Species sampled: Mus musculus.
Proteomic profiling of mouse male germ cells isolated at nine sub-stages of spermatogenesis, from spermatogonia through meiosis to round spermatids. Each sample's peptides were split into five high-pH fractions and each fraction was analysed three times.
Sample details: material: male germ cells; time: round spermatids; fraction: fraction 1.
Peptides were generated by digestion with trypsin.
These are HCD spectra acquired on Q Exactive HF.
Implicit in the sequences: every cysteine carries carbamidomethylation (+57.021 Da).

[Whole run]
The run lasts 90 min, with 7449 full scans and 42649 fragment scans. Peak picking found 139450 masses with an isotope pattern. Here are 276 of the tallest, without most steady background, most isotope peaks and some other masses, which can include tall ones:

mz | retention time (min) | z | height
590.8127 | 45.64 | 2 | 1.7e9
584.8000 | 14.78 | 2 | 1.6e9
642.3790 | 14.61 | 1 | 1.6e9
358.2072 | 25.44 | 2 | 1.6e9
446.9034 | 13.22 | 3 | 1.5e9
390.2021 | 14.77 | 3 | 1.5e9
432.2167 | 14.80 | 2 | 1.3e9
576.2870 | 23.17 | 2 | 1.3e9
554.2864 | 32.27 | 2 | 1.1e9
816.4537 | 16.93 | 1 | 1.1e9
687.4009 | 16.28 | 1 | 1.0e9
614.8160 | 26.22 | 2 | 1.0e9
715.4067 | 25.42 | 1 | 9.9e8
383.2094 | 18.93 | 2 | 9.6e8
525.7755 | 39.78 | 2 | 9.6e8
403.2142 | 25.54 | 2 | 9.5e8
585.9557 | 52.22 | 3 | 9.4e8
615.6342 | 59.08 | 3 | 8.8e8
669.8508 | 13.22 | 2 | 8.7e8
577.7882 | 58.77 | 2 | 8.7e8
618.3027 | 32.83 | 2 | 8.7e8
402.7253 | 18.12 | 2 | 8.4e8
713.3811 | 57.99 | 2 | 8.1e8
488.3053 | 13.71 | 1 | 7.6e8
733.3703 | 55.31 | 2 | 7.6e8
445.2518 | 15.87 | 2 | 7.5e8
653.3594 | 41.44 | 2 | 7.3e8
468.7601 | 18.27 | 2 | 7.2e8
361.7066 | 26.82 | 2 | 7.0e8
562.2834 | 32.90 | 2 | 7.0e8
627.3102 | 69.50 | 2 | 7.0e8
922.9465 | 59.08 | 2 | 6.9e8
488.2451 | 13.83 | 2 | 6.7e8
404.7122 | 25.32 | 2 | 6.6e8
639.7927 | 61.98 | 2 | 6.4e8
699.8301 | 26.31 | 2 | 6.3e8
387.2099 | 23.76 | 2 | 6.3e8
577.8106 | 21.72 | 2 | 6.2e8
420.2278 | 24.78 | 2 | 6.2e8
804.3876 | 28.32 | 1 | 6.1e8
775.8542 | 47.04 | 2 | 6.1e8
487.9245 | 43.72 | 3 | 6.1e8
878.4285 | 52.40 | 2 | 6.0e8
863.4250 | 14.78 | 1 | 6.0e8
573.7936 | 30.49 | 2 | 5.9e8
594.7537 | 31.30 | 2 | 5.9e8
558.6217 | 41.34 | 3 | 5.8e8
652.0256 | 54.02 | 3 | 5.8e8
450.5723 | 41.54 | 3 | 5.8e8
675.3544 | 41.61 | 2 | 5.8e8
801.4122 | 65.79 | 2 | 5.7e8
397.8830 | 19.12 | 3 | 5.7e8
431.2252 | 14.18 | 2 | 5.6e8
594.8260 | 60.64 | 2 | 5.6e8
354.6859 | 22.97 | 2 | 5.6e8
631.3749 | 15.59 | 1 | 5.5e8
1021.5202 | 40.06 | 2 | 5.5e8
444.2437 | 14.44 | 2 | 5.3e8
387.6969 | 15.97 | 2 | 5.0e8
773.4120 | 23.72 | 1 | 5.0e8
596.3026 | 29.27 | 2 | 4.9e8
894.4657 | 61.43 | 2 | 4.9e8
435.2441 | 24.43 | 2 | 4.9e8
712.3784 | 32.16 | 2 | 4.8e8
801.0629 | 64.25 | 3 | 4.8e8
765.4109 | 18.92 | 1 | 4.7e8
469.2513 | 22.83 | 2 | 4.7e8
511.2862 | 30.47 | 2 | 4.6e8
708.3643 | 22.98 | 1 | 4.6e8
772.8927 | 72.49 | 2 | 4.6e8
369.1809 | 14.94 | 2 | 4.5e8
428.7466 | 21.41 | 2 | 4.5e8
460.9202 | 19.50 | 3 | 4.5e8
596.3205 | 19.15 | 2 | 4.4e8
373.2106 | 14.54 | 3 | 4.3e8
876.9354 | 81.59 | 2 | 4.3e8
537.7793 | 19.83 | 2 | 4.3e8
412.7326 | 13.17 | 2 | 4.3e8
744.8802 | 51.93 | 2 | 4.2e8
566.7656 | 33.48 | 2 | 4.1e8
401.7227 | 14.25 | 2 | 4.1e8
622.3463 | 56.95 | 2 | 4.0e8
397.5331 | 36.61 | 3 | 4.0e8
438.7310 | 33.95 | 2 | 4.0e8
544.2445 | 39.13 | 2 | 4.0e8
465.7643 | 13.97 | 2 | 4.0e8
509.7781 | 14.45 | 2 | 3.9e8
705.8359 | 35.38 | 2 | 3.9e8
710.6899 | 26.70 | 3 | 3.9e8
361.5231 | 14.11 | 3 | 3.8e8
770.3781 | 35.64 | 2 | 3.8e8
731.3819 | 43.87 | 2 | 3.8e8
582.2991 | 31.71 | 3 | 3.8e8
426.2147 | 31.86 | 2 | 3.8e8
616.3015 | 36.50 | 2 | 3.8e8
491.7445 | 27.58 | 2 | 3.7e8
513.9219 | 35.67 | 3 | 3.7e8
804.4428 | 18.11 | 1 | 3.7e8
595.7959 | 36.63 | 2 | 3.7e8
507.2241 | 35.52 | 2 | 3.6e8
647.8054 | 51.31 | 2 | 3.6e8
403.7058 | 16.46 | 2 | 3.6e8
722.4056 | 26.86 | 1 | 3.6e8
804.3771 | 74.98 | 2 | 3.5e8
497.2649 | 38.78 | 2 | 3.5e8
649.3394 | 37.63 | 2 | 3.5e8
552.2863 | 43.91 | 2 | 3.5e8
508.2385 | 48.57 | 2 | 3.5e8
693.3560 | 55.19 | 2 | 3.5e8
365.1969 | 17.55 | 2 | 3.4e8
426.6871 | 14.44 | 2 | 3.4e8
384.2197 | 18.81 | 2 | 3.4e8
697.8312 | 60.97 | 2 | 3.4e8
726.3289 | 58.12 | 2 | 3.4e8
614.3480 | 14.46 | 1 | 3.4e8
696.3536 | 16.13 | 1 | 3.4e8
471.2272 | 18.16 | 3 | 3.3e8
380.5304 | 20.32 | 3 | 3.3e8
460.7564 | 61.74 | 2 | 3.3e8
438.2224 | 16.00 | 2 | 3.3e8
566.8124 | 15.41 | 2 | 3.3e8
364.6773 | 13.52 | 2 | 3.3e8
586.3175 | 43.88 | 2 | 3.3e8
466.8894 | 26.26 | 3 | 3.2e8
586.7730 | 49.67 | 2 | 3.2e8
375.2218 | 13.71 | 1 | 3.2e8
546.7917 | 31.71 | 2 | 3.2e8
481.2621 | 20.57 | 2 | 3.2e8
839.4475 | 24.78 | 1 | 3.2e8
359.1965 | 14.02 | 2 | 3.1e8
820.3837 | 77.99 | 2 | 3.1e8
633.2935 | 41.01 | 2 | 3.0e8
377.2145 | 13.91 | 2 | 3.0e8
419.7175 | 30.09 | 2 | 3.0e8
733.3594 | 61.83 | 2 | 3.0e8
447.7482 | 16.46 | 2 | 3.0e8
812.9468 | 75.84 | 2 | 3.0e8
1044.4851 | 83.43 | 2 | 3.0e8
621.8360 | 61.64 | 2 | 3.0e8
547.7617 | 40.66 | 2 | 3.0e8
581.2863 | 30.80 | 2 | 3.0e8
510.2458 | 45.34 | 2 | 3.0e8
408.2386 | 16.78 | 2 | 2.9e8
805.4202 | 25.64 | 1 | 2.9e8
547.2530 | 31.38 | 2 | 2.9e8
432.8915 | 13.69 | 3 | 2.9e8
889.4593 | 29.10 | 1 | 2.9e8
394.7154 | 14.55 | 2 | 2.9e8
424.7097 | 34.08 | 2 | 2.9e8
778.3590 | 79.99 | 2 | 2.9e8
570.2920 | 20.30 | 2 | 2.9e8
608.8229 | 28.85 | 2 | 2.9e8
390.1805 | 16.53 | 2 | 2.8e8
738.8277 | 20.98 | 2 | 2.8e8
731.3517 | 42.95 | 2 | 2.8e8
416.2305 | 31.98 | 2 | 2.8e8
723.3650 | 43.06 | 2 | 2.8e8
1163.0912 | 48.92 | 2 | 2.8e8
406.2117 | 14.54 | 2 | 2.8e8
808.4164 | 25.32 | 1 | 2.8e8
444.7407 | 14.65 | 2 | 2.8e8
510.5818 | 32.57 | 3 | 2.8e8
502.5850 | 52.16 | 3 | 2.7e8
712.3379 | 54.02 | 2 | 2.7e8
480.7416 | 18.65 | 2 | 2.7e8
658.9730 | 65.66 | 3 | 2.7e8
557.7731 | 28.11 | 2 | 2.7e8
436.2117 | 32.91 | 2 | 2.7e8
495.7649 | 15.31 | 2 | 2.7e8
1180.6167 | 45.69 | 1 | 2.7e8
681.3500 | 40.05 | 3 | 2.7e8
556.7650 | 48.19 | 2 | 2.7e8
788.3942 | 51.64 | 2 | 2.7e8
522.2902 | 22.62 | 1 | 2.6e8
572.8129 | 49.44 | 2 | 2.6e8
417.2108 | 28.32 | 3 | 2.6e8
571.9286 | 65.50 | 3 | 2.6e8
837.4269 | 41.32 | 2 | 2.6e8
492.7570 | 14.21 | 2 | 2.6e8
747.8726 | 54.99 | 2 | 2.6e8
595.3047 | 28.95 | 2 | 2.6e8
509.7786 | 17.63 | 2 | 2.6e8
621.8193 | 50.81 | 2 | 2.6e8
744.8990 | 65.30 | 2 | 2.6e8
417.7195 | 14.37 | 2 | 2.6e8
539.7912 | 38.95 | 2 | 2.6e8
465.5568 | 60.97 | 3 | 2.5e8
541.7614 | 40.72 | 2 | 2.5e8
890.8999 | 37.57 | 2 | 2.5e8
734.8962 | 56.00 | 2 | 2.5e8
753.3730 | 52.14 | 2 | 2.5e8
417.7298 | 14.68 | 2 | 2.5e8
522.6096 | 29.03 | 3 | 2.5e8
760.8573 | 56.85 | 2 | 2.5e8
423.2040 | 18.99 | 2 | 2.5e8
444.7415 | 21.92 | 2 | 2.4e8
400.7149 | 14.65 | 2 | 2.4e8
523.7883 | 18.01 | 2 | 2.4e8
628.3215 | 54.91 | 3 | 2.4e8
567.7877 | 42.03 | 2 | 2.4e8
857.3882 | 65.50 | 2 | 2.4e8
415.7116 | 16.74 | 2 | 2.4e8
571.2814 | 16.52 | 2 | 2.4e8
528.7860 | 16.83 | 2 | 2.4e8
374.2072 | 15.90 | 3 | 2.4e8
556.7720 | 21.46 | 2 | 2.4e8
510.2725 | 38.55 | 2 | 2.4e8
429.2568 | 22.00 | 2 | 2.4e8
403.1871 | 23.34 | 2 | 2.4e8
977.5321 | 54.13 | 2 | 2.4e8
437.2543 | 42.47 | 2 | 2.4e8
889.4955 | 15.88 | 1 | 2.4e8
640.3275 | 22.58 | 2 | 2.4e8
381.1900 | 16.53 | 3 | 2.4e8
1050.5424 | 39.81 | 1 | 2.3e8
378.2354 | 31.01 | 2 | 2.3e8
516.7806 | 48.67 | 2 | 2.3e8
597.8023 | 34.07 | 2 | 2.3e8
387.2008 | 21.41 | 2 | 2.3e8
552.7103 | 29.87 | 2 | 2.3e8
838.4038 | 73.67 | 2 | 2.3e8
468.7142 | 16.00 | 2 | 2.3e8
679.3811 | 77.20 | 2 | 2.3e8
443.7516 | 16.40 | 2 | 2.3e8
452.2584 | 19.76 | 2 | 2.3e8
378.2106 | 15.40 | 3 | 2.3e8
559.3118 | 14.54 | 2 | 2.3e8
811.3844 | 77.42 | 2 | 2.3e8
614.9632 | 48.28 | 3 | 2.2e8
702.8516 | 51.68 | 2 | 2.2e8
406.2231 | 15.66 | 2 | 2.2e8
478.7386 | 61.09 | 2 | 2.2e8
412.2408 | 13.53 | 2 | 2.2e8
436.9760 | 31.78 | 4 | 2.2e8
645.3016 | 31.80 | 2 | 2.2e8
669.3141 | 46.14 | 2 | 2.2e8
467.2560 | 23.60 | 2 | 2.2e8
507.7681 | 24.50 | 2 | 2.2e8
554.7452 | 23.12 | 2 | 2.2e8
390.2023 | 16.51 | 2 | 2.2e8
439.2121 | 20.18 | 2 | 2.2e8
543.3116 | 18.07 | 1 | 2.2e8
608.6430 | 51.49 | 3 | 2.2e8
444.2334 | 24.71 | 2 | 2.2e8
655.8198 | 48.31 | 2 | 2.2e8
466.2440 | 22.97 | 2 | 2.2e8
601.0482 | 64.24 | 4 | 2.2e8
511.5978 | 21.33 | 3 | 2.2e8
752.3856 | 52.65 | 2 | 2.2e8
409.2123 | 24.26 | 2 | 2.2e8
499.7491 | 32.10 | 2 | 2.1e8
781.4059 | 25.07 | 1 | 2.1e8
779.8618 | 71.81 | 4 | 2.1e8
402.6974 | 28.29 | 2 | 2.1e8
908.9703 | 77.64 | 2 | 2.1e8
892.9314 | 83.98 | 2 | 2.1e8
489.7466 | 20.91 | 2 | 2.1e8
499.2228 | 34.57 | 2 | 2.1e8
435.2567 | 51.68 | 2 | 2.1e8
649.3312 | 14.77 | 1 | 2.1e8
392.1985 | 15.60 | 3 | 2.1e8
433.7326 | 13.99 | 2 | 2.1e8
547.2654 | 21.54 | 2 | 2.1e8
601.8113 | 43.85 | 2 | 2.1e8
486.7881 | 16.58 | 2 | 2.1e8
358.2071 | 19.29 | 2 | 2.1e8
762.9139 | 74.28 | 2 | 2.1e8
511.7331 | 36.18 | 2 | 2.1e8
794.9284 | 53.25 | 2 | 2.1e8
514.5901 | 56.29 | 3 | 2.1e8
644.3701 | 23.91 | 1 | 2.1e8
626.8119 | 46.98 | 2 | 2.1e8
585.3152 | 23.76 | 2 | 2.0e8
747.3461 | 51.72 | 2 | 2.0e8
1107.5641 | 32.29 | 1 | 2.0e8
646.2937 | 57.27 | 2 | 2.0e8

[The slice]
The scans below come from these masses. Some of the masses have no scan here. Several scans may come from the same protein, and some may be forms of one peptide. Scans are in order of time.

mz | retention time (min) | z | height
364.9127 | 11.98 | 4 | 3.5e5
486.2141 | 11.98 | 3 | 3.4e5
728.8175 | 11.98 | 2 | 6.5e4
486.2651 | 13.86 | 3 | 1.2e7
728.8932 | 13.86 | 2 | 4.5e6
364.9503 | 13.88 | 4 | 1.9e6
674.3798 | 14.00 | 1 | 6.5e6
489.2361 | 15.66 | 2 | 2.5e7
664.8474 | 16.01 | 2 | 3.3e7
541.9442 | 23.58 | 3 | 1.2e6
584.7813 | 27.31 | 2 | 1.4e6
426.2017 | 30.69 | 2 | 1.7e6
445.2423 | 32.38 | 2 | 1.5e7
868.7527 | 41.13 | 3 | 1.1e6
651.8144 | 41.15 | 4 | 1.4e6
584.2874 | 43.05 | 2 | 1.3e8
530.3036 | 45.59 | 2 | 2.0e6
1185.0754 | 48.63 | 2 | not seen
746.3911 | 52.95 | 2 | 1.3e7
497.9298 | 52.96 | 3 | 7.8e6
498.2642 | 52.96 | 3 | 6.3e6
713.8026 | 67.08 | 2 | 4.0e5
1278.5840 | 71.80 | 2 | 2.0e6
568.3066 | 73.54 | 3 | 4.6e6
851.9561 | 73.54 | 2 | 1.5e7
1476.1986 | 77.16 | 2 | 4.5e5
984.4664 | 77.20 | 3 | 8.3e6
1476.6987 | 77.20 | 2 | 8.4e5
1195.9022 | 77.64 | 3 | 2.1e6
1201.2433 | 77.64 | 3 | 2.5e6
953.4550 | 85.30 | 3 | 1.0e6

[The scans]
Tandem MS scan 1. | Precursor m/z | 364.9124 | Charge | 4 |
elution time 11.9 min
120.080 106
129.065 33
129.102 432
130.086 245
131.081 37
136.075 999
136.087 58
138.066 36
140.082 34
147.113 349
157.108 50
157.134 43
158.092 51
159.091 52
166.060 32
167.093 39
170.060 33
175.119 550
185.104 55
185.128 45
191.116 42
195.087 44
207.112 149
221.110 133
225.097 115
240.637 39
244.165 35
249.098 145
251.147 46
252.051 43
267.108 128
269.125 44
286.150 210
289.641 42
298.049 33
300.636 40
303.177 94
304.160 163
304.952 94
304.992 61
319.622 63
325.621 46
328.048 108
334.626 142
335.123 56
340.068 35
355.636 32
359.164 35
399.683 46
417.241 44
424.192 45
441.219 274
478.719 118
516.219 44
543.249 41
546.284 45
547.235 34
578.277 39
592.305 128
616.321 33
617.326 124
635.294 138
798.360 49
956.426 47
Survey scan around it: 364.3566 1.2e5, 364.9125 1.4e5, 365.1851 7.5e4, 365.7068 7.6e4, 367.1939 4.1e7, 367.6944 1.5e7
Assignment: AYEHSAYGHHER, 0.99
Annotation:
| m/z | ion |
|---|---|
| 175.12 | y1 |
| 304.16 | y2 |
| 441.22 | y3 |
| 221.11 | y3^2+ |
| 578.28 | y4 |
| 289.64 | y4^2+ |
| 635.29 | y5 |
| 798.36 | y6 |
| 399.68 | y6^2+ |
| 956.43 | y8 |
| 478.72 | y8^2+ |
| 157.11 | y1-18 |
| 158.09 | y1-17 |
| 286.15 | y2-18 |
| 424.19 | y3-17 |
| 207.11 | a2 |
| 167.09 | internal GH-28 |
| 195.09 | internal GH |
| 225.10 | internal HS |
| 249.10 | internal EH-18 |
| 267.11 | internal EH |
| 136.08 | Imm-Y |

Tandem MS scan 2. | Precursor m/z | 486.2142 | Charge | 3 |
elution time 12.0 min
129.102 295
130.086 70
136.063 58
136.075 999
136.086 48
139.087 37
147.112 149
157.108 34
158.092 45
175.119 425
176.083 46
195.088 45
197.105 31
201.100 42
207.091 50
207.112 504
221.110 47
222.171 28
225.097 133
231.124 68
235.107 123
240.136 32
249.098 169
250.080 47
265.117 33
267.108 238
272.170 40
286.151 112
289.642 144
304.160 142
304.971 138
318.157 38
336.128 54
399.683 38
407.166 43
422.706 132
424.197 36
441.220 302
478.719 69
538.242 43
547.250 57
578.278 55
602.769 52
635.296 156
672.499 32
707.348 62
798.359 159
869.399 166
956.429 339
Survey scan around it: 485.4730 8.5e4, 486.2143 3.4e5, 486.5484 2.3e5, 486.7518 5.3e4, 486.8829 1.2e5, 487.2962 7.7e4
The same neutral mass as scan 1, at another charge and at about the same time. Recurring here: scan 1's y3^2+, y4, y4^2+, y5, y6, y6^2+, y8 and y8^2+.
Assignment: AYEHSAYGHHER, 0.99
Annotation:
| m/z | ion |
|---|---|
| 175.12 | y1 |
| 304.16 | y2 |
| 441.22 | y3 |
| 221.11 | y3^2+ |
| 578.28 | y4 |
| 289.64 | y4^2+ |
| 635.30 | y5 |
| 318.16 | y5^2+ |
| 798.36 | y6 |
| 399.68 | y6^2+ |
| 869.40 | y7 |
| 956.43 | y8 |
| 478.72 | y8^2+ |
| 547.25 | y9^2+ |
| 235.11 | b2 |
| 157.11 | y1-18 |
| 158.09 | y1-17 |
| 286.15 | y2-18 |
| 424.20 | y3-17 |
| 538.24 | y9-18^2+ |
| 602.77 | y10-18^2+ |
| 207.11 | a2 |
| 195.09 | internal GH |
| 225.10 | internal HS |
| 249.10 | internal EH-18 |
| 267.11 | internal EH |
| 136.08 | Imm-Y |

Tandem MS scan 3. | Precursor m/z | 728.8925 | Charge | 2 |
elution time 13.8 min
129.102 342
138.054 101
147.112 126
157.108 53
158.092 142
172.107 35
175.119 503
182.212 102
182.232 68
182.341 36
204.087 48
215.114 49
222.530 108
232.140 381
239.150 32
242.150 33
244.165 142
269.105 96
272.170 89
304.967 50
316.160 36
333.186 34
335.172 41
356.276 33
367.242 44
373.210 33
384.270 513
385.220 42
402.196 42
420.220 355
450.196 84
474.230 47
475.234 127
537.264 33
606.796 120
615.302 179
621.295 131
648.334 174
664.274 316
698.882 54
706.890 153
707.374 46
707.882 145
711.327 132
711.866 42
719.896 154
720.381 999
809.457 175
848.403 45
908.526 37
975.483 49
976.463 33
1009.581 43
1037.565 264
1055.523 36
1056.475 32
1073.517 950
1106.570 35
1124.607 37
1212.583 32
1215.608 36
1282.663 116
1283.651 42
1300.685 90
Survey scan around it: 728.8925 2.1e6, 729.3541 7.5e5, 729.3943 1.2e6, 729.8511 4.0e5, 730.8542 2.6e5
Assignment: KVRPQAEVESTGR, 0.99
Annotation:
| m/z | ion |
|---|---|
| 175.12 | y1 |
| 232.14 | y2 |
| 333.19 | y3 |
| 420.22 | y4 |
| 648.33 | y6 |
| 848.40 | y8 |
| 976.46 | y9 |
| 1073.52 | y10 |
| 537.26 | y10^2+ |
| 384.27 | b3 |
| 809.46 | b7 |
| 908.53 | b8 |
| 1037.57 | b9 |
| 1124.61 | b10 |
| 1282.66 | b12 |
| 157.11 | y1-18 |
| 158.09 | y1-17 |
| 215.11 | y2-17 |
| 316.16 | y3-17 |
| 1055.52 | y10-18 |
| 1056.48 | y10-17 |
| 1212.58 | y11-17 |
| 606.80 | y11-17^2+ |
| 367.24 | b3-17 |
| 356.28 | a3 |
| 719.90 | p-18^2+ |
| 720.38 | p-17^2+ |

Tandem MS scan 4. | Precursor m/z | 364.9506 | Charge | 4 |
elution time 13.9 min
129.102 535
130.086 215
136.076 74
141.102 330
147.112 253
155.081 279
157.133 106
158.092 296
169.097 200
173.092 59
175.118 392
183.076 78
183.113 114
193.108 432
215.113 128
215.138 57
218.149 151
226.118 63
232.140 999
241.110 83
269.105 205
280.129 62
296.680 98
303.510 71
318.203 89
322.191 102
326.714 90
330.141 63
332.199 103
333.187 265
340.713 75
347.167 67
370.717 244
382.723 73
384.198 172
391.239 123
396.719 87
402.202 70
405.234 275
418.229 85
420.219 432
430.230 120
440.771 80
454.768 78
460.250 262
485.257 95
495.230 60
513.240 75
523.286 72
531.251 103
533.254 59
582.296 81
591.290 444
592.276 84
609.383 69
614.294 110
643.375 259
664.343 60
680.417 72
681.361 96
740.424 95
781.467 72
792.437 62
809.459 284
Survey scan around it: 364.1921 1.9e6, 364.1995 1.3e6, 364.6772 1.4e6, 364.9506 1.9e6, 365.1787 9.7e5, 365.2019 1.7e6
The same neutral mass as scan 3, at another charge and at about the same time. Recurring here: scan 3's b7, y1, y2, y3 and y4.
Assignment: KVRPQAEVESTGR, 0.99
Annotation:
| m/z | ion |
|---|---|
| 175.12 | y1 |
| 232.14 | y2 |
| 333.19 | y3 |
| 420.22 | y4 |
| 609.38 | b5 |
| 680.42 | b6 |
| 340.71 | b6^2+ |
| 809.46 | b7 |
| 405.23 | b7^2+ |
| 454.77 | b8^2+ |
| 158.09 | y1-17 |
| 215.11 | y2-17 |
| 531.25 | y5-18 |
| 296.68 | b5-17^2+ |
| 332.20 | b6-17^2+ |
| 792.44 | b7-17 |
| 396.72 | b7-17^2+ |
| 781.47 | a7 |

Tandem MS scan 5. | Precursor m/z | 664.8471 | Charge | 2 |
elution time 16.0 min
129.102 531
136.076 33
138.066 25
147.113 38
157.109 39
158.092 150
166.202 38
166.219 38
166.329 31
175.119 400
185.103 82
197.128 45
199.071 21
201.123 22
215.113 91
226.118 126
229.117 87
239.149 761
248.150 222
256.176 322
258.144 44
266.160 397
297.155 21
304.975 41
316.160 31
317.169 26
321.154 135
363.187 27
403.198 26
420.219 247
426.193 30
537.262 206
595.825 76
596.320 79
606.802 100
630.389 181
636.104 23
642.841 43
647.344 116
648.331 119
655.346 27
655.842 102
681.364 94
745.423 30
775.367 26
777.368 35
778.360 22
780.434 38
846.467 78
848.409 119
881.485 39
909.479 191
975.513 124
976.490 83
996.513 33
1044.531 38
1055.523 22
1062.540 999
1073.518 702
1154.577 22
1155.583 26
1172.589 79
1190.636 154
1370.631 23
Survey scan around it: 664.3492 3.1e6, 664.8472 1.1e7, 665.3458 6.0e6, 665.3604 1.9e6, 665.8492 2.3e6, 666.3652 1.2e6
Relative to scan 3, the neutral mass is about 128.09 Da lighter. The peaks in common include that scan's y1, y4, y6, y8, y10 and y10^2+. Moved by the same mass: scan 3's b3 to 256.18 (b2 here), b7 to 681.36 (b6 here), b8 to 780.43 (b7 here), b9 to 909.48 (b8 here), b10 to 996.51 (b9 here).
Assignment: VRPQAEVESTGR, 0.99
Annotation:
| m/z | ion |
|---|---|
| 175.12 | y1 |
| 420.22 | y4 |
| 648.33 | y6 |
| 777.37 | y7 |
| 848.41 | y8 |
| 1073.52 | y10 |
| 537.26 | y10^2+ |
| 256.18 | b2 |
| 681.36 | b6 |
| 780.43 | b7 |
| 909.48 | b8 |
| 996.51 | b9 |
| 1154.58 | b11 |
| 157.11 | y1-18 |
| 158.09 | y1-17 |
| 215.11 | y2-17 |
| 316.16 | y3-17 |
| 606.80 | y11-17^2+ |
| 239.15 | b2-17 |
| 881.49 | a8 |
| 655.84 | p-18^2+ |
| 201.12 | internal EV-28 |
| 226.12 | internal PQ |
| 229.12 | internal EV |
| 297.16 | internal PQA |
| 1155.58 | b11 M+1 |

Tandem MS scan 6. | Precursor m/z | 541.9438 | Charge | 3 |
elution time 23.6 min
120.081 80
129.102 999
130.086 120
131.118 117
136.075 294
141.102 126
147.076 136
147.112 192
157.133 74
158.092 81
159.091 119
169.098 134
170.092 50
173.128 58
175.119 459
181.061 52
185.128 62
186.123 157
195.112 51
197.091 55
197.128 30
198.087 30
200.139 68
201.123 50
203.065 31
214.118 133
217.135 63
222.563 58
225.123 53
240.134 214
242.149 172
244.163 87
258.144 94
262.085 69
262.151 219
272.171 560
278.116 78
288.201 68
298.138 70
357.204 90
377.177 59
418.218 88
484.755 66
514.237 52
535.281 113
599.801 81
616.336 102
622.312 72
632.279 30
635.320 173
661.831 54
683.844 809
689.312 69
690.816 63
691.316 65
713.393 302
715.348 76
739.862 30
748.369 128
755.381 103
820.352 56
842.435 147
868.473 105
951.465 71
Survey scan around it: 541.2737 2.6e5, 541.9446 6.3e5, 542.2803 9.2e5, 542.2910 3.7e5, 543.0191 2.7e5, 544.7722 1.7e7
Assignment: KEPAETPRPAEGWR, 0.99
Annotation:
| m/z | ion |
|---|---|
| 175.12 | y1 |
| 418.22 | y3 |
| 715.35 | y6 |
| 484.76 | y8^2+ |
| 535.28 | y9^2+ |
| 599.80 | y10^2+ |
| 635.32 | y11^2+ |
| 683.84 | y12^2+ |
| 748.37 | y13^2+ |
| 258.14 | b2 |
| 158.09 | y1-17 |
| 240.13 | b2-18 |
| 169.10 | b3-18^2+ |
| 298.14 | internal EPA |
| 159.09 | Imm-W |

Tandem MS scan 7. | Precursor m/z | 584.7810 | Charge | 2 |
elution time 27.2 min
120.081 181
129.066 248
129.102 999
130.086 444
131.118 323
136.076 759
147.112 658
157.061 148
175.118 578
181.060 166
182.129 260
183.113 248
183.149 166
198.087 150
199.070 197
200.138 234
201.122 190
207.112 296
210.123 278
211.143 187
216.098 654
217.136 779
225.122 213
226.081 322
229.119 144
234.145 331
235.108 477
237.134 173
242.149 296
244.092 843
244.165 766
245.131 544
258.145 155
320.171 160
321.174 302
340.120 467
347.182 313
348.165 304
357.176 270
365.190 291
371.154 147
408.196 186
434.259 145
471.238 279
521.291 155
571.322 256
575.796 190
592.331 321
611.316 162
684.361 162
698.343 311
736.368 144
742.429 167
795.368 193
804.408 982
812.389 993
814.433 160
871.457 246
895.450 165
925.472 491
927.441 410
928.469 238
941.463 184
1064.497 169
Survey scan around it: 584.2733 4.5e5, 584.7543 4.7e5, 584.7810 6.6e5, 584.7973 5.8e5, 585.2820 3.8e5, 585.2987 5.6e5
Assignment: NEINSTSTFR, 0.99
Annotation:
| m/z | ion |
|---|---|
| 175.12 | y1 |
| 611.32 | y5 |
| 698.34 | y6 |
| 812.39 | y7 |
| 925.47 | y8 |
| 244.09 | b2 |
| 357.18 | b3 |
| 795.37 | y7-17 |
| 226.08 | b2-18 |
| 216.10 | a2 |
| 120.08 | Imm-F |

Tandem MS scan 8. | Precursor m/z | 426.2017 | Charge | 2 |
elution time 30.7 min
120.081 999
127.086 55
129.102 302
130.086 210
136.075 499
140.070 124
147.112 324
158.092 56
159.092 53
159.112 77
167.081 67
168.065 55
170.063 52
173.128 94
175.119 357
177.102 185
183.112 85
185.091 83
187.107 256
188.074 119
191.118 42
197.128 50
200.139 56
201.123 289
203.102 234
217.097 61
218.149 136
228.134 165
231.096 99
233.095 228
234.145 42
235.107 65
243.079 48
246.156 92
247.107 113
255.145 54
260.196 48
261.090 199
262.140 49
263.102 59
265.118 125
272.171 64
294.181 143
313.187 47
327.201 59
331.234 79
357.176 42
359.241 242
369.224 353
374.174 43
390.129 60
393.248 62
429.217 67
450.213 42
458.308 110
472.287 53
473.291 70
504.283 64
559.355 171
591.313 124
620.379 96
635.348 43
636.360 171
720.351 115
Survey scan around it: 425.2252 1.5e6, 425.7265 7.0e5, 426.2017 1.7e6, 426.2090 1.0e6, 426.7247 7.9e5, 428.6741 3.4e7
Assignment: MEMEIAK, 0.99
Annotation:
| m/z | ion |
|---|---|
| 147.11 | y1 |
| 218.15 | y2 |
| 331.23 | y3 |
| 591.31 | y5 |
| 720.35 | y6 |
| 261.09 | b2 |
| 129.10 | y1-18 |
| 130.09 | y1-17 |
| 200.14 | y2-18 |
| 201.12 | y2-17 |
| 243.08 | b2-18 |
| 233.10 | a2 |
| 374.17 | internal MEI |
| 390.13 | internal EME |

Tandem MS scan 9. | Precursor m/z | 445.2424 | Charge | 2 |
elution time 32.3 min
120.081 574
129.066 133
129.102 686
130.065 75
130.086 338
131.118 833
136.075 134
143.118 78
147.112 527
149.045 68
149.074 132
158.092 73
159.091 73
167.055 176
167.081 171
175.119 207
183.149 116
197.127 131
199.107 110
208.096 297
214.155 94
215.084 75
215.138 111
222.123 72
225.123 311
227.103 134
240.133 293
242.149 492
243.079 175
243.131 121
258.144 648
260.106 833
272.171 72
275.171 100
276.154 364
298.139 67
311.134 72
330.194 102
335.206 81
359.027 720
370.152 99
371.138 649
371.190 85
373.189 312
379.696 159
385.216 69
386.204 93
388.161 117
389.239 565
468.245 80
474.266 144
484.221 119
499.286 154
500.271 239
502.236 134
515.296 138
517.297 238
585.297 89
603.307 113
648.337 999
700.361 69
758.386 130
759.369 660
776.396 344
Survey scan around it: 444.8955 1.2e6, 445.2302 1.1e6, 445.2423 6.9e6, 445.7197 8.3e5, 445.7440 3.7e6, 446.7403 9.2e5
Assignment: LQMQLEK, 0.99
Annotation:
| m/z | ion |
|---|---|
| 147.11 | y1 |
| 276.15 | y2 |
| 389.24 | y3 |
| 517.30 | y4 |
| 648.34 | y5 |
| 776.40 | y6 |
| 242.15 | b2 |
| 373.19 | b3 |
| 129.10 | y1-18 |
| 130.09 | y1-17 |
| 258.14 | y2-18 |
| 499.29 | y4-18 |
| 500.27 | y4-17 |
| 758.39 | y6-18 |
| 759.37 | y6-17 |
| 379.70 | y6-18^2+ |
| 225.12 | b2-17 |
| 484.22 | b4-17 |
| 214.16 | a2 |
| 215.14 | internal LE-28 |
| 243.13 | internal LE |
| 260.11 | internal QM |
| 371.19 | internal QLE |
| 388.16 | internal QMQ |
| 502.24 | internal MQLE |

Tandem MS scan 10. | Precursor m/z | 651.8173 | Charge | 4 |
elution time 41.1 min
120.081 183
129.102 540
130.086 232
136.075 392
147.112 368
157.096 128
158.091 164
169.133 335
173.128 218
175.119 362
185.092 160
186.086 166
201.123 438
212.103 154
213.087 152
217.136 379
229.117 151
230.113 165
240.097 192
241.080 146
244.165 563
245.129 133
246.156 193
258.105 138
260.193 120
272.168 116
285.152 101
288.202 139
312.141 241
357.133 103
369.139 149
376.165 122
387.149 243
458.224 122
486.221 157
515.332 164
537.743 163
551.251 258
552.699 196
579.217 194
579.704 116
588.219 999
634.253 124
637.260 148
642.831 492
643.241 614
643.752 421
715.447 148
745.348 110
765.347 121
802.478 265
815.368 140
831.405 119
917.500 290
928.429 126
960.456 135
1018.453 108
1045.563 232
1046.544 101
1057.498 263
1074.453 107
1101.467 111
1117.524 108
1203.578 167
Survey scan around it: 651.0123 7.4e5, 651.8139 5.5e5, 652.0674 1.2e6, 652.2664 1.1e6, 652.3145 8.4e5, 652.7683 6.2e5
Assignment: PSSDVHAGLGELTHGSVETQETQPK, 0.90
Annotation:
| m/z | ion |
|---|---|
| 147.11 | y1 |
| 244.17 | y2 |
| 831.41 | y7 |
| 960.46 | y8 |
| 1203.58 | y11 |
| 185.09 | b2 |
| 387.15 | b4 |
| 486.22 | b5 |
| 312.14 | b6^2+ |
| 376.17 | b8^2+ |
| 129.10 | y1-18 |
| 130.09 | y1-17 |
| 369.14 | b4-18 |
| 1057.50 | b21-18^2+ |
| 157.10 | a2 |
| 458.22 | a5 |

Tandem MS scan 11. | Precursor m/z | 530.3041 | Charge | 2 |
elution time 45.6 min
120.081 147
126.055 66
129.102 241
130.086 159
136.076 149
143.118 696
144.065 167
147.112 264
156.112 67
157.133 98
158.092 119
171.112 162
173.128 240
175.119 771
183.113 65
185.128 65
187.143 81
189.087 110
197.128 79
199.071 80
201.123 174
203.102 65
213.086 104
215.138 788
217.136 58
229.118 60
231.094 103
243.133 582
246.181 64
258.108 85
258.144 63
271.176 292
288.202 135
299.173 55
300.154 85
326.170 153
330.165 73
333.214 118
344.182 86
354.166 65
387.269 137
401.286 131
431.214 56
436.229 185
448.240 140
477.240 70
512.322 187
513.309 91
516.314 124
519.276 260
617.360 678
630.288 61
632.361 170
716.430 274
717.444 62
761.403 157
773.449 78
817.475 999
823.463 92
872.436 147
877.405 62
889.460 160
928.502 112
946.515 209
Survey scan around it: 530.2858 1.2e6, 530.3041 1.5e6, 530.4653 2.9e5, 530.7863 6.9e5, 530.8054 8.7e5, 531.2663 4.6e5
Assignment: LETVTEVIR, 0.99
Annotation:
| m/z | ion |
|---|---|
| 175.12 | y1 |
| 288.20 | y2 |
| 387.27 | y3 |
| 516.31 | y4 |
| 617.36 | y5 |
| 716.43 | y6 |
| 817.48 | y7 |
| 946.52 | y8 |
| 243.13 | b2 |
| 344.18 | b3 |
| 158.09 | y1-17 |
| 271.18 | y2-17 |
| 928.50 | y8-18 |
| 326.17 | b3-18 |
| 215.14 | a2 |
| 173.13 | internal TV-28 |
| 183.11 | internal TV-18 |
| 201.12 | internal TV |
| 229.12 | internal EV |
| 330.17 | internal ETV |
| 431.21 | internal ETVT |

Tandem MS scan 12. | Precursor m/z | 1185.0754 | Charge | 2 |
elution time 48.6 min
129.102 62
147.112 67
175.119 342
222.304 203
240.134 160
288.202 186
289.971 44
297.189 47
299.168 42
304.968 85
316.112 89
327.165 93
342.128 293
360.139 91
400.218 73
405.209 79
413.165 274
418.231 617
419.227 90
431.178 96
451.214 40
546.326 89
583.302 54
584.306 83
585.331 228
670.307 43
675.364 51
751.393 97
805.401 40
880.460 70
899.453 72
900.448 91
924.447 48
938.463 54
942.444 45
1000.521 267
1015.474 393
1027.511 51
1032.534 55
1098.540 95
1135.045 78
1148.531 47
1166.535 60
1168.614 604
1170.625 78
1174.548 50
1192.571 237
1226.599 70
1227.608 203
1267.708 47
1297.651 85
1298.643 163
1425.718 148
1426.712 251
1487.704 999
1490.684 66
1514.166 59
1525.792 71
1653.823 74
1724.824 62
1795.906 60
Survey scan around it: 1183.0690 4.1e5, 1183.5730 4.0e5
Assignment: LGEDSAAAQVQAGAAQGGAEPAELR picked at isotope +2, 0.80
Annotation:
| m/z | ion |
|---|---|
| 175.12 | y1 |
| 288.20 | y2 |
| 585.33 | y5 |
| 899.45 | y9 |
| 1027.51 | y10 |
| 1098.54 | y11 |
| 1226.60 | y13 |
| 1297.65 | y14 |
| 1425.72 | y15 |
| 942.44 | b10 |
| 400.22 | y3-17 |
| 924.45 | b10-18 |
| 1227.61 | y13 M+1 |
| 1426.71 | y15 M+1 |

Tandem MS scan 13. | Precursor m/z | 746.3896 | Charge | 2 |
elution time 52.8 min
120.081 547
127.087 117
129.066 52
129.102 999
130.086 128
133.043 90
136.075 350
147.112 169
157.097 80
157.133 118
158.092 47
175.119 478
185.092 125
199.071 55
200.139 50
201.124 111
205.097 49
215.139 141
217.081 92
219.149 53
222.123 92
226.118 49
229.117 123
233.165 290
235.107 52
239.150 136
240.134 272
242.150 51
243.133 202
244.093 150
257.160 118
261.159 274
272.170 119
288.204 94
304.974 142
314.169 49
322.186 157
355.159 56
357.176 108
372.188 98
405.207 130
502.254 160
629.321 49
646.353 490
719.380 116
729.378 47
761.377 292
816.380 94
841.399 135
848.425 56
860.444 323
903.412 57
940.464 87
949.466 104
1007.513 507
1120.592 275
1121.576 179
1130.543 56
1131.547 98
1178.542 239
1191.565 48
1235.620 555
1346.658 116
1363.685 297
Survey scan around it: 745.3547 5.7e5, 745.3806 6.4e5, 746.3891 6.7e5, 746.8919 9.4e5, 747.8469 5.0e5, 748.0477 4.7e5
Assignment: KQDLFVDQLTER, 0.99
Annotation:
| m/z | ion |
|---|---|
| 175.12 | y1 |
| 405.21 | y3 |
| 646.35 | y5 |
| 761.38 | y6 |
| 860.44 | y7 |
| 1007.51 | y8 |
| 1120.59 | y9 |
| 1235.62 | y10 |
| 1363.69 | y11 |
| 257.16 | b2 |
| 372.19 | b3 |
| 158.09 | y1-17 |
| 629.32 | y5-17 |
| 1346.66 | y11-17 |
| 239.15 | b2-18 |
| 240.13 | b2-17 |
| 355.16 | b3-17 |
| 201.12 | internal DL-28 |
| 215.14 | internal LT |
| 229.12 | internal DL |
| 233.17 | internal LF-28 |
| 242.15 | internal QL |
| 244.09 | internal QD |
| 261.16 | internal LF |
| 357.18 | internal QDL |
| 120.08 | Imm-F |

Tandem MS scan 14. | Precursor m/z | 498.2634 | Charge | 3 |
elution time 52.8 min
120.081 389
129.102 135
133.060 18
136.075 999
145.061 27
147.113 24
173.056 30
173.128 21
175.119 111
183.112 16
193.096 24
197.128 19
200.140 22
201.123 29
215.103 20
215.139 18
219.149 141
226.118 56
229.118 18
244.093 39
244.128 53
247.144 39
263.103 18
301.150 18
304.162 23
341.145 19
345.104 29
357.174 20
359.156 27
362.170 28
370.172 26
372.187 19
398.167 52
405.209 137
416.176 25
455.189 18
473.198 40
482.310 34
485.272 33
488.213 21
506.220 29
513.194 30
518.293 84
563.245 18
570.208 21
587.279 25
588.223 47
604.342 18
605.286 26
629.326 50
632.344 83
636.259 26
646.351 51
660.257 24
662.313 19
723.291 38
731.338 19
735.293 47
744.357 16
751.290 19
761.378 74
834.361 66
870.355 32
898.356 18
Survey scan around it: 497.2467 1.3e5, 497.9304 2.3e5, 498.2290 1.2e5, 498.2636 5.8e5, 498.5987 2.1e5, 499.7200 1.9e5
Assignment: KQDLFVDQLTER picked at isotope +1, 0.98
Annotation:
| m/z | ion |
|---|---|
| 175.12 | y1 |
| 304.16 | y2 |
| 405.21 | y3 |
| 518.29 | y4 |
| 646.35 | y5 |
| 761.38 | y6 |
| 372.19 | b3 |
| 485.27 | b4 |
| 632.34 | b5 |
| 629.33 | y5-17 |
| 744.36 | y6-17 |
| 120.08 | b2-18^2+ |
| 604.34 | a5 |
| 357.17 | internal QDL |
| 362.17 | internal FVD |

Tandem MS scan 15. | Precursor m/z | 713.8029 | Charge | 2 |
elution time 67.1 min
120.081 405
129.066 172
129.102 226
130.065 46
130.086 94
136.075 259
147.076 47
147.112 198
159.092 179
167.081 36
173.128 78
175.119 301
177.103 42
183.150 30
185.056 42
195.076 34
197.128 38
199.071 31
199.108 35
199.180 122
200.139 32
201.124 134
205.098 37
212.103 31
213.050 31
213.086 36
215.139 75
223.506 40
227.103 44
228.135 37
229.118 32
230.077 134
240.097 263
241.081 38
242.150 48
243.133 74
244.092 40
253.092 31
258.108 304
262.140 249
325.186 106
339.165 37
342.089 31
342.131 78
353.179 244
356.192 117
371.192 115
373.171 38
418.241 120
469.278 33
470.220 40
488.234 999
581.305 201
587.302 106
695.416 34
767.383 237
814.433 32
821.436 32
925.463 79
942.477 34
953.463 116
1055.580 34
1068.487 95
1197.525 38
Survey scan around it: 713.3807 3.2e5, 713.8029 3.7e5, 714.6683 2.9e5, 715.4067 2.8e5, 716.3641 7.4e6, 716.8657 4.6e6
Assignment: DNEDWWYGSVR, 0.99
Annotation:
| m/z | ion |
|---|---|
| 175.12 | y1 |
| 418.24 | y4 |
| 581.31 | y5 |
| 767.38 | y6 |
| 953.46 | y7 |
| 1068.49 | y8 |
| 1197.53 | y9 |
| 230.08 | b2 |
| 213.05 | b2-17 |
| 342.09 | b3-17 |
| 136.08 | Imm-Y |
| 159.09 | Imm-W |
Another precursor seems to contribute: EQLIQNLVPEDK (2+, m/z 713.38): y1 147.11, b2 258.11, y2 262.14, b3 371.19, y4 488.23, y5 587.30, y7 814.43

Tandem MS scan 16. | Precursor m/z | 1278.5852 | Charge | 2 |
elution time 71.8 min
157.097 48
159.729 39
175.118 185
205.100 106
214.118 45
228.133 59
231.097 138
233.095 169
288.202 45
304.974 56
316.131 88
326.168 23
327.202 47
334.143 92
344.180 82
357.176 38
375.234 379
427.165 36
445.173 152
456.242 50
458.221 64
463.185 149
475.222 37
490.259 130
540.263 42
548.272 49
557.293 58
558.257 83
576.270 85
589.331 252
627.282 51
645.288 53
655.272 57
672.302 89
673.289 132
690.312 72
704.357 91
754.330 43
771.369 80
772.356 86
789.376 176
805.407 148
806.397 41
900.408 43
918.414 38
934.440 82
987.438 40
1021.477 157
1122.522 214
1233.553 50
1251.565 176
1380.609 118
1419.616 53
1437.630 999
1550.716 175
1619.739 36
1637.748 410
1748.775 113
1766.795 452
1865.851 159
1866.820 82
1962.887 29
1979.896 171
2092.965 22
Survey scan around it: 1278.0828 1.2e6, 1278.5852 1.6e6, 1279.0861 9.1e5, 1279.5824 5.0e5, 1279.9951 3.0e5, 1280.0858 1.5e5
Assignment: TMTELNVESIGEETSETDVDSIR picked at isotope +1, 0.99
Annotation:
| m/z | ion |
|---|---|
| 175.12 | y1 |
| 288.20 | y2 |
| 375.23 | y3 |
| 490.26 | y4 |
| 589.33 | y5 |
| 704.36 | y6 |
| 805.41 | y7 |
| 934.44 | y8 |
| 1021.48 | y9 |
| 1122.52 | y10 |
| 1251.57 | y11 |
| 1380.61 | y12 |
| 1437.63 | y13 |
| 1550.72 | y14 |
| 1637.75 | y15 |
| 1766.80 | y16 |
| 1865.85 | y17 |
| 1979.90 | y18 |
| 2092.97 | y19 |
| 233.10 | b2 |
| 334.14 | b3 |
| 463.19 | b4 |
| 576.27 | b5 |
| 690.31 | b6 |
| 789.38 | b7 |
| 918.41 | b8 |
| 1233.55 | y11-18 |
| 1419.62 | y13-18 |
| 1619.74 | y15-18 |
| 1748.78 | y16-18 |
| 1962.89 | y18-17 |
| 316.13 | b3-18 |
| 445.17 | b4-18 |
| 558.26 | b5-18 |
| 672.30 | b6-18 |
| 673.29 | b6-17 |
| 771.37 | b7-18 |
| 772.36 | b7-17 |
| 900.41 | b8-18 |
| 987.44 | b9-18 |
| 205.10 | a2 |
| 548.27 | a5 |
| 214.12 | internal NV |
| 228.13 | internal LN |
| 231.10 | internal TE |
| 326.17 | internal TEL-18 |
| 327.20 | internal LNV |
| 344.18 | internal TEL |
| 357.18 | internal ELN |
| 456.24 | internal ELNV |
| 458.22 | internal TELN |
| 475.22 | internal MTEL |

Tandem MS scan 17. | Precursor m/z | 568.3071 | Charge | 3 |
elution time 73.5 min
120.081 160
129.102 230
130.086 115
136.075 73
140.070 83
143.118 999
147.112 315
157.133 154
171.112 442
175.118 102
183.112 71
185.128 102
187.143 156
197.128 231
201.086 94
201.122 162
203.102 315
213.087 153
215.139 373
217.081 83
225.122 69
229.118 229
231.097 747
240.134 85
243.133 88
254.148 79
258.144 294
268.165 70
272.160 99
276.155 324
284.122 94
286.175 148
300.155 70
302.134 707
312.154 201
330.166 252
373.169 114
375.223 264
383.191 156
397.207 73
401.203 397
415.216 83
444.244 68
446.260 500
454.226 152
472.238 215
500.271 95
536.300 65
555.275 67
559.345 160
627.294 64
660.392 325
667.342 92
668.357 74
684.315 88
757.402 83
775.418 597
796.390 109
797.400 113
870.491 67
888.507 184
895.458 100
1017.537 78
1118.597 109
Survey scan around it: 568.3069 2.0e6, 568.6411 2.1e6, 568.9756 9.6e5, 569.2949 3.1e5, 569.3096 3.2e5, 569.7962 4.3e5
Assignment: AVTEAITEIDTIAVEK, 0.99
Annotation:
| m/z | ion |
|---|---|
| 147.11 | y1 |
| 276.16 | y2 |
| 375.22 | y3 |
| 446.26 | y4 |
| 559.35 | y5 |
| 660.39 | y6 |
| 775.42 | y7 |
| 888.51 | y8 |
| 1017.54 | y9 |
| 1118.60 | y10 |
| 171.11 | b2 |
| 272.16 | b3 |
| 401.20 | b4 |
| 472.24 | b5 |
| 129.10 | y1-18 |
| 130.09 | y1-17 |
| 258.14 | y2-18 |
| 757.40 | y7-18 |
| 870.49 | y8-18 |
| 500.27 | y9-18^2+ |
| 254.15 | b3-18 |
| 383.19 | b4-18 |
| 454.23 | b5-18 |
| 668.36 | b7-18 |
| 797.40 | b8-18 |
| 143.12 | a2 |
| 444.24 | a5 |
| 157.13 | internal AI-28 |
| 183.11 | internal VT-18 |
| 185.13 | internal AI |
| 187.14 | internal IT-28 |
| 197.13 | internal IT-18 |
| 201.09 | internal EA |
| 201.12 | internal VT |
| 203.10 | internal TE-28 |
| 213.09 | internal TE-18 |
| 215.14 | internal IT |
| 217.08 | internal DT |
| 225.12 | internal EI-18 |
| 229.12 | internal ID |
| 231.10 | internal TE |
| 243.13 | internal EI |
| 268.17 | internal AIT-18 |
| 284.12 | internal TEA-18 |
| 286.18 | internal AIT |
| 300.16 | internal AVE |
| 302.13 | internal TEA |
| 312.15 | internal VTE-18 |
| 330.17 | internal VTE |
| 415.22 | internal TEAI |

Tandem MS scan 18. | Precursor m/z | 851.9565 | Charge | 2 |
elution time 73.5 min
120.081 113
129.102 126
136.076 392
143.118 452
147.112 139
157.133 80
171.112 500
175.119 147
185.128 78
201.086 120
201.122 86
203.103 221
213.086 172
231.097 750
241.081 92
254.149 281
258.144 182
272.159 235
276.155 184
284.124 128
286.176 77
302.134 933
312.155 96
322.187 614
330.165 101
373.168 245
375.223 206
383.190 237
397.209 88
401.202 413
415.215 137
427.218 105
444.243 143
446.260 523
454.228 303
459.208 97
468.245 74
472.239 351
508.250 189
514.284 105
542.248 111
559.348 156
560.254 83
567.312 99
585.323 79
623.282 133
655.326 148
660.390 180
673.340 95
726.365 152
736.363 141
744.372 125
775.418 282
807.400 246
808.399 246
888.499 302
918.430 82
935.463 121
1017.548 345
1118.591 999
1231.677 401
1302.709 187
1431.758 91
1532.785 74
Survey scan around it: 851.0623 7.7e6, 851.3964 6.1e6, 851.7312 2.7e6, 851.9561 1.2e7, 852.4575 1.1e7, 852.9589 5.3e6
Same neutral mass as scan 17, at another charge and at about the same time. Shared peaks include scan 17's y3, y4, y5, y6, y7, y8, y9 and y10.
Assignment: AVTEAITEIDTIAVEK, 0.99
Annotation:
| m/z | ion |
|---|---|
| 147.11 | y1 |
| 276.16 | y2 |
| 375.22 | y3 |
| 446.26 | y4 |
| 559.35 | y5 |
| 660.39 | y6 |
| 775.42 | y7 |
| 888.50 | y8 |
| 1017.55 | y9 |
| 1118.59 | y10 |
| 1231.68 | y11 |
| 1302.71 | y12 |
| 1431.76 | y13 |
| 171.11 | b2 |
| 272.16 | b3 |
| 401.20 | b4 |
| 472.24 | b5 |
| 585.32 | b6 |
| 129.10 | y1-18 |
| 258.14 | y2-18 |
| 254.15 | b3-18 |
| 383.19 | b4-18 |
| 454.23 | b5-18 |
| 567.31 | b6-18 |
| 143.12 | a2 |
| 444.24 | a5 |
| 157.13 | internal AI-28 |
| 185.13 | internal AI |
| 201.09 | internal EA |
| 201.12 | internal VT |
| 203.10 | internal TE-28 |
| 213.09 | internal TE-18 |
| 231.10 | internal TE |
| 284.12 | internal TEA-18 |
| 286.18 | internal AIT |
| 302.13 | internal TEA |
| 312.16 | internal VTE-18 |
| 330.17 | internal VTE |
| 415.22 | internal TEAI |
| 459.21 | internal TEID |

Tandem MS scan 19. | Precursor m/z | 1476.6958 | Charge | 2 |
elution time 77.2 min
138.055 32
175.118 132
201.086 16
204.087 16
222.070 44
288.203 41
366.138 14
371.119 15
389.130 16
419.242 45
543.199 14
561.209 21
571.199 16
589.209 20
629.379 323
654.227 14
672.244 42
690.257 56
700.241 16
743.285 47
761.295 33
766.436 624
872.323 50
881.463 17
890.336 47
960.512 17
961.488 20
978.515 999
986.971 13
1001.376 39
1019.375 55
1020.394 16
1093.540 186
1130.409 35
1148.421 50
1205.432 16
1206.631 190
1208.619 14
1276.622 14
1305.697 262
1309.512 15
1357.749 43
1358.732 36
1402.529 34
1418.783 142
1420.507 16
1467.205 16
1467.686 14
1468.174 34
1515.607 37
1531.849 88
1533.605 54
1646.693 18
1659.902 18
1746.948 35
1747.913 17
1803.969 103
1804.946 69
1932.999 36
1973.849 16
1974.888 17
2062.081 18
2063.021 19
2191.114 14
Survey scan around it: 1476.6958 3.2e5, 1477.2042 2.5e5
Assignment: ATEGSDEAEEEGSQLIVLDPDHPLMIR picked at isotope +1, 0.99
Annotation:
| m/z | ion |
|---|---|
| 175.12 | y1 |
| 288.20 | y2 |
| 419.24 | y3 |
| 629.38 | y5 |
| 766.44 | y6 |
| 881.46 | y7 |
| 978.52 | y8 |
| 1093.54 | y9 |
| 1206.63 | y10 |
| 1305.70 | y11 |
| 1418.78 | y12 |
| 1531.85 | y13 |
| 1659.90 | y14 |
| 1746.95 | y15 |
| 1803.97 | y16 |
| 1933.00 | y17 |
| 2062.08 | y18 |
| 2191.11 | y19 |
| 561.21 | b6 |
| 690.26 | b7 |
| 761.30 | b8 |
| 890.34 | b9 |
| 1019.38 | b10 |
| 1148.42 | b11 |
| 1205.43 | b12 |
| 1420.51 | b14 |
| 1533.61 | b15 |
| 1646.69 | b16 |
| 1973.85 | b19 |
| 960.51 | y8-18 |
| 961.49 | y8-17 |
| 543.20 | b6-18 |
| 672.24 | b7-18 |
| 743.29 | b8-18 |
| 872.32 | b9-18 |
| 1001.38 | b10-18 |
| 1130.41 | b11-18 |
| 1402.53 | b14-18 |
| 1515.61 | b15-18 |
| 1467.21 | p-18^2+ |
| 1467.69 | p-17^2+ |
| 201.09 | internal EA |
| 389.13 | internal EGSD |

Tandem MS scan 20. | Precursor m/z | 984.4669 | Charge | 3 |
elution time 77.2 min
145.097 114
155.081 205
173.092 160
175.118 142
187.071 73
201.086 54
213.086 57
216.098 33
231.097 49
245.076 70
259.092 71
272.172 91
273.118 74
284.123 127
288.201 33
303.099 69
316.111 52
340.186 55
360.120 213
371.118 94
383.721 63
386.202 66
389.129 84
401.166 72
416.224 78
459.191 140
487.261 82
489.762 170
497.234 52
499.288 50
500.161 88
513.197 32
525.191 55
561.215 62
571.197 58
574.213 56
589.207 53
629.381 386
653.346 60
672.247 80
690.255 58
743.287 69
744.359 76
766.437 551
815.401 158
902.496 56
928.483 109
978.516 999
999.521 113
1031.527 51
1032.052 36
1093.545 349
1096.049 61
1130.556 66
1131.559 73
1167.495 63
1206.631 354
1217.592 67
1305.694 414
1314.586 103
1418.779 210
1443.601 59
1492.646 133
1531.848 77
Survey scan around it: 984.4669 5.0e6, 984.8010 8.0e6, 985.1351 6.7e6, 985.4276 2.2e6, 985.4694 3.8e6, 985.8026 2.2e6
Assignment: ATEGSDEAEEEGSQLIVLDPDHPLMIR, 0.99
Annotation:
| m/z | ion |
|---|---|
| 175.12 | y1 |
| 288.20 | y2 |
| 629.38 | y5 |
| 766.44 | y6 |
| 383.72 | y6^2+ |
| 978.52 | y8 |
| 489.76 | y8^2+ |
| 1093.55 | y9 |
| 1206.63 | y10 |
| 1305.69 | y11 |
| 653.35 | y11^2+ |
| 1418.78 | y12 |
| 1531.85 | y13 |
| 902.50 | y16^2+ |
| 1031.53 | y18^2+ |
| 1096.05 | y19^2+ |
| 1131.56 | y20^2+ |
| 173.09 | b2 |
| 561.22 | b6 |
| 690.26 | b7 |
| 155.08 | b2-18 |
| 284.12 | b3-18 |
| 672.25 | b7-18 |
| 743.29 | b8-18 |
| 145.10 | a2 |
| 187.07 | internal EG |
| 201.09 | internal EA |
| 213.09 | internal DP |
| 216.10 | internal SQ |
| 231.10 | internal TE |
| 245.08 | internal DE |
| 259.09 | internal EE |
| 273.12 | internal GSQ |
| 316.11 | internal DEA |
| 386.20 | internal GSQL |
| 389.13 | internal EGSD |

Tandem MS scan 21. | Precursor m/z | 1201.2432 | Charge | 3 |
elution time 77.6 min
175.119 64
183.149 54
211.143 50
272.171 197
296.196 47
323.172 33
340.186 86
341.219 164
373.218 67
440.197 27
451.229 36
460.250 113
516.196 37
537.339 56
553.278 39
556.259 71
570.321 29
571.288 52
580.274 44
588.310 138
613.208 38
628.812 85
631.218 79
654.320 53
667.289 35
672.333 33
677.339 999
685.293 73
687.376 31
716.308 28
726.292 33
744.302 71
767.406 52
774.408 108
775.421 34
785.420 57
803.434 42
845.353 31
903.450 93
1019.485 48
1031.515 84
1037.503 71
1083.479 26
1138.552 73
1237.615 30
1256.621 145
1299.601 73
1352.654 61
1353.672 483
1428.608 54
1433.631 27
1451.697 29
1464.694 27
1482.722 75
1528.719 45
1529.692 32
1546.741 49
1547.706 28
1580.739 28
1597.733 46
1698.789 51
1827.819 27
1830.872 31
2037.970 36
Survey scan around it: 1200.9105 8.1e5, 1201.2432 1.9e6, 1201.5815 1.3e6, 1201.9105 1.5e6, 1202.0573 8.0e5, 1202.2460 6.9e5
Assignment: LSIMGSLTPSDTDDLP[Oxidation]LETDEPPQQESVQSTPR picked at isotope +2, 0.65; else LSIMGSLTP[Oxidation]SDTDDLPLETDEPPQQESVQSTPR picked at isotope +2, 0.20
The fragments leave the site open.
Annotation (best match):
| m/z | ion |
|---|---|
| 175.12 | y1 |
| 272.17 | y2 |
| 373.22 | y3 |
| 460.25 | y4 |
| 588.31 | y5 |
| 687.38 | y6 |
| 774.41 | y7 |
| 903.45 | y8 |
| 1031.52 | y9 |
| 1256.62 | y11 |
| 628.81 | y11^2+ |
| 1353.67 | y12 |
| 677.34 | y12^2+ |
| 1482.72 | y13 |
| 1597.73 | y14 |
| 1698.79 | y15 |
| 1827.82 | y16 |
| 803.43 | b8 |
| 1433.63 | b14 |
| 1464.69 | y13-18 |
| 296.20 | b3-18 |
| 571.29 | b6-18 |
| 785.42 | b8-18 |
| 1528.72 | b15-18 |
| 323.17 | internal PPQ |
| 451.23 | internal PPQQ |
| 516.20 | internal PSDTD |
| 580.27 | internal PPQQE |
| 631.22 | internal PSDTDD |

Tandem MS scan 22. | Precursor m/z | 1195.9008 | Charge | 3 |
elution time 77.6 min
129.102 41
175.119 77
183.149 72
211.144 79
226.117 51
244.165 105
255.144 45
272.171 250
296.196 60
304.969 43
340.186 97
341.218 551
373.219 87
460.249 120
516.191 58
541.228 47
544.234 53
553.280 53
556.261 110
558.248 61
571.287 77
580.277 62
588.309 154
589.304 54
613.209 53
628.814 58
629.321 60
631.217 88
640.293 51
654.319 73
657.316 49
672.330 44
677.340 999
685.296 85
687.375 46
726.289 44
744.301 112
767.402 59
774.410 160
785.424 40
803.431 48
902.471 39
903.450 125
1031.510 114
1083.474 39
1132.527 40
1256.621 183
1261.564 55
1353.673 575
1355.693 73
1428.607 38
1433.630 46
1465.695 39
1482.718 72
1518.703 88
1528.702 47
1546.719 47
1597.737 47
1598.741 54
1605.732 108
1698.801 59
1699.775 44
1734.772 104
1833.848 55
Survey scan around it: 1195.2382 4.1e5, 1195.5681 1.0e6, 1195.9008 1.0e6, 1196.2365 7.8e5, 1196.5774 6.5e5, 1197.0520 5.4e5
Assignment: LSIMGSLTPSDTDDLPLETDEPPQQESVQSTPR picked at isotope +2, 0.99
Annotation:
| m/z | ion |
|---|---|
| 175.12 | y1 |
| 272.17 | y2 |
| 373.22 | y3 |
| 460.25 | y4 |
| 588.31 | y5 |
| 687.38 | y6 |
| 774.41 | y7 |
| 903.45 | y8 |
| 1031.51 | y9 |
| 1256.62 | y11 |
| 628.81 | y11^2+ |
| 1353.67 | y12 |
| 677.34 | y12^2+ |
| 1482.72 | y13 |
| 1597.74 | y14 |
| 1698.80 | y15 |
| 589.30 | b6 |
| 803.43 | b8 |
| 1433.63 | b14 |
| 1546.72 | b15 |
| 255.14 | y2-17 |
| 1465.70 | y13-17 |
| 296.20 | b3-18 |
| 571.29 | b6-18 |
| 785.42 | b8-18 |
| 183.15 | internal LP-28 |
| 211.14 | internal LP |
| 226.12 | internal PQ |
| 340.19 | internal PLE |
| 516.19 | internal PSDTD |
| 556.26 | internal PLETD |
| 631.22 | internal PSDTDD |
| 629.32 | y11^2+ M+1 |
| 1598.74 | y14 M+1 |

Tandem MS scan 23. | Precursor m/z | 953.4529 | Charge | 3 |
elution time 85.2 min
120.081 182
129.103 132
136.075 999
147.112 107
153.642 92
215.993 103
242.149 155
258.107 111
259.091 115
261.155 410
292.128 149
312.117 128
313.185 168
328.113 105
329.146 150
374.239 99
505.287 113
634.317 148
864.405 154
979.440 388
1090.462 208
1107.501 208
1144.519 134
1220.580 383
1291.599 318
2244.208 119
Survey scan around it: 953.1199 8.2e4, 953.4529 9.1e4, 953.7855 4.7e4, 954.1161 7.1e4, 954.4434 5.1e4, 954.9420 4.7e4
Assignment: QEALQTEFNTYQLALQDTEEMLNK picked at isotope +1, 0.98
Annotation:
| m/z | ion |
|---|---|
| 147.11 | y1 |
| 261.16 | y2 |
| 374.24 | y3 |
| 505.29 | y4 |
| 634.32 | y5 |
| 864.41 | y7 |
| 979.44 | y8 |
| 1107.50 | y9 |
| 1220.58 | y10 |
| 1291.60 | y11 |
| 1144.52 | y19^2+ |
| 258.11 | b2 |
| 329.15 | b3 |
| 129.10 | y1-18 |
| 1090.46 | y9-17 |
| 312.12 | b3-17 |
| 242.15 | internal LQ |
| 259.09 | internal EE |
| 292.13 | internal YQ |
| 313.19 | internal ALQ |
| 120.08 | Imm-F |
| 136.08 | Imm-Y |

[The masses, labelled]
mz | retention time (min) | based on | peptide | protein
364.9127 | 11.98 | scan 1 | AYEHSAYGHHER | Spen
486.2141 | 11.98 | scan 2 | AYEHSAYGHHER | Spen
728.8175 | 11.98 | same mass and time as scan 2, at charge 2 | AYEHSAYGHHER | Spen
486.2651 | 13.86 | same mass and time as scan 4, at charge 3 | KVRPQAEVESTGR | Ccdc40
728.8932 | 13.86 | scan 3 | KVRPQAEVESTGR | Ccdc40
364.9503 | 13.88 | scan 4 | KVRPQAEVESTGR | Ccdc40
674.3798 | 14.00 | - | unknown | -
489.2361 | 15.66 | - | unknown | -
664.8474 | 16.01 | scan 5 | VRPQAEVESTGR | Ccdc40
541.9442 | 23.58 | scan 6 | KEPAETPRPAEGWR | Spen
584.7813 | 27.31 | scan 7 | NEINSTSTFR | Ahi1
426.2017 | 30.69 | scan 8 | MEMEIAK | Spen
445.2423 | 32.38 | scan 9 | LQMQLEK | Ccdc40
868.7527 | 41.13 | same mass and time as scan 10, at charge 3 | PSSDVHAGLGELTHGSVETQETQPK | Spen
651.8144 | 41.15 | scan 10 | PSSDVHAGLGELTHGSVETQETQPK | Spen
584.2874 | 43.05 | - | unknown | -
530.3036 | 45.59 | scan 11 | LETVTEVIR | Ahi1
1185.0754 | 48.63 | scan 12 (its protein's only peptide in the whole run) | LGEDSAAAQVQAGAAQGGAEPAELR picked at isotope +2 (uncertain) | Tspyl5, if the peptide is right (rests on one peptide)
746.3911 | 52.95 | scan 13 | KQDLFVDQLTER | Ccdc40
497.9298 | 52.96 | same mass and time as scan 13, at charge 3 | KQDLFVDQLTER | Ccdc40
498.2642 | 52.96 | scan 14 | KQDLFVDQLTER picked at isotope +1 | Ccdc40
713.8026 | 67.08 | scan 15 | DNEDWWYGSVR | Ahi1
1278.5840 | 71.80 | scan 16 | TMTELNVESIGEETSETDVDSIR picked at isotope +1 | Ccdc40
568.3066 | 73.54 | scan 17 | AVTEAITEIDTIAVEK | Ccdc40
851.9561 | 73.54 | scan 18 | AVTEAITEIDTIAVEK | Ccdc40
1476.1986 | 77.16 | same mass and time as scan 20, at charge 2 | ATEGSDEAEEEGSQLIVLDPDHPLMIR | Ccdc40
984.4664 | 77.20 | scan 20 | ATEGSDEAEEEGSQLIVLDPDHPLMIR | Ccdc40
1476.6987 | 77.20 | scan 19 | ATEGSDEAEEEGSQLIVLDPDHPLMIR picked at isotope +1 | Ccdc40
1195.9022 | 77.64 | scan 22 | LSIMGSLTPSDTDDLPLETDEPPQQESVQSTPR picked at isotope +2 | Ccdc40
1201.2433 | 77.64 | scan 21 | LSIMGSLTPSDTDDLP[Oxidation]LETDEPPQQESVQSTPR picked at isotope +2 (site uncertain) | Ccdc40
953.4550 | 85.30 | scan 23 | QEALQTEFNTYQLALQDTEEMLNK picked at isotope +1 | Ccdc40

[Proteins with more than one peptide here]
- Scans 1, 2, 6, 8 and 10: 4 peptides of Msx2-interacting protein (Spen, Q62504). These scans cover residues 143-154, 1095-1119, 1197-1203 and 1987-2000 of its 3644 residues.
- Scans 3, 4, 5, 9, 13, 14, 16, 17, 18, 19, 20, 21, 22 and 23: 9 peptides of Coiled-coil domain-containing protein 40 (Ccdc40, Q8BI79). These scans cover residues 85-107, 131-143, 257-289, 314-340, 391-397, 488-499, 527-542 and 626-649 of its 1192 residues.
- Scans 7, 11 and 15: 3 peptides of Jouberin (Ahi1, E9QP54). These scans cover residues 533-542, 834-842 and 935-945 of its 1047 residues.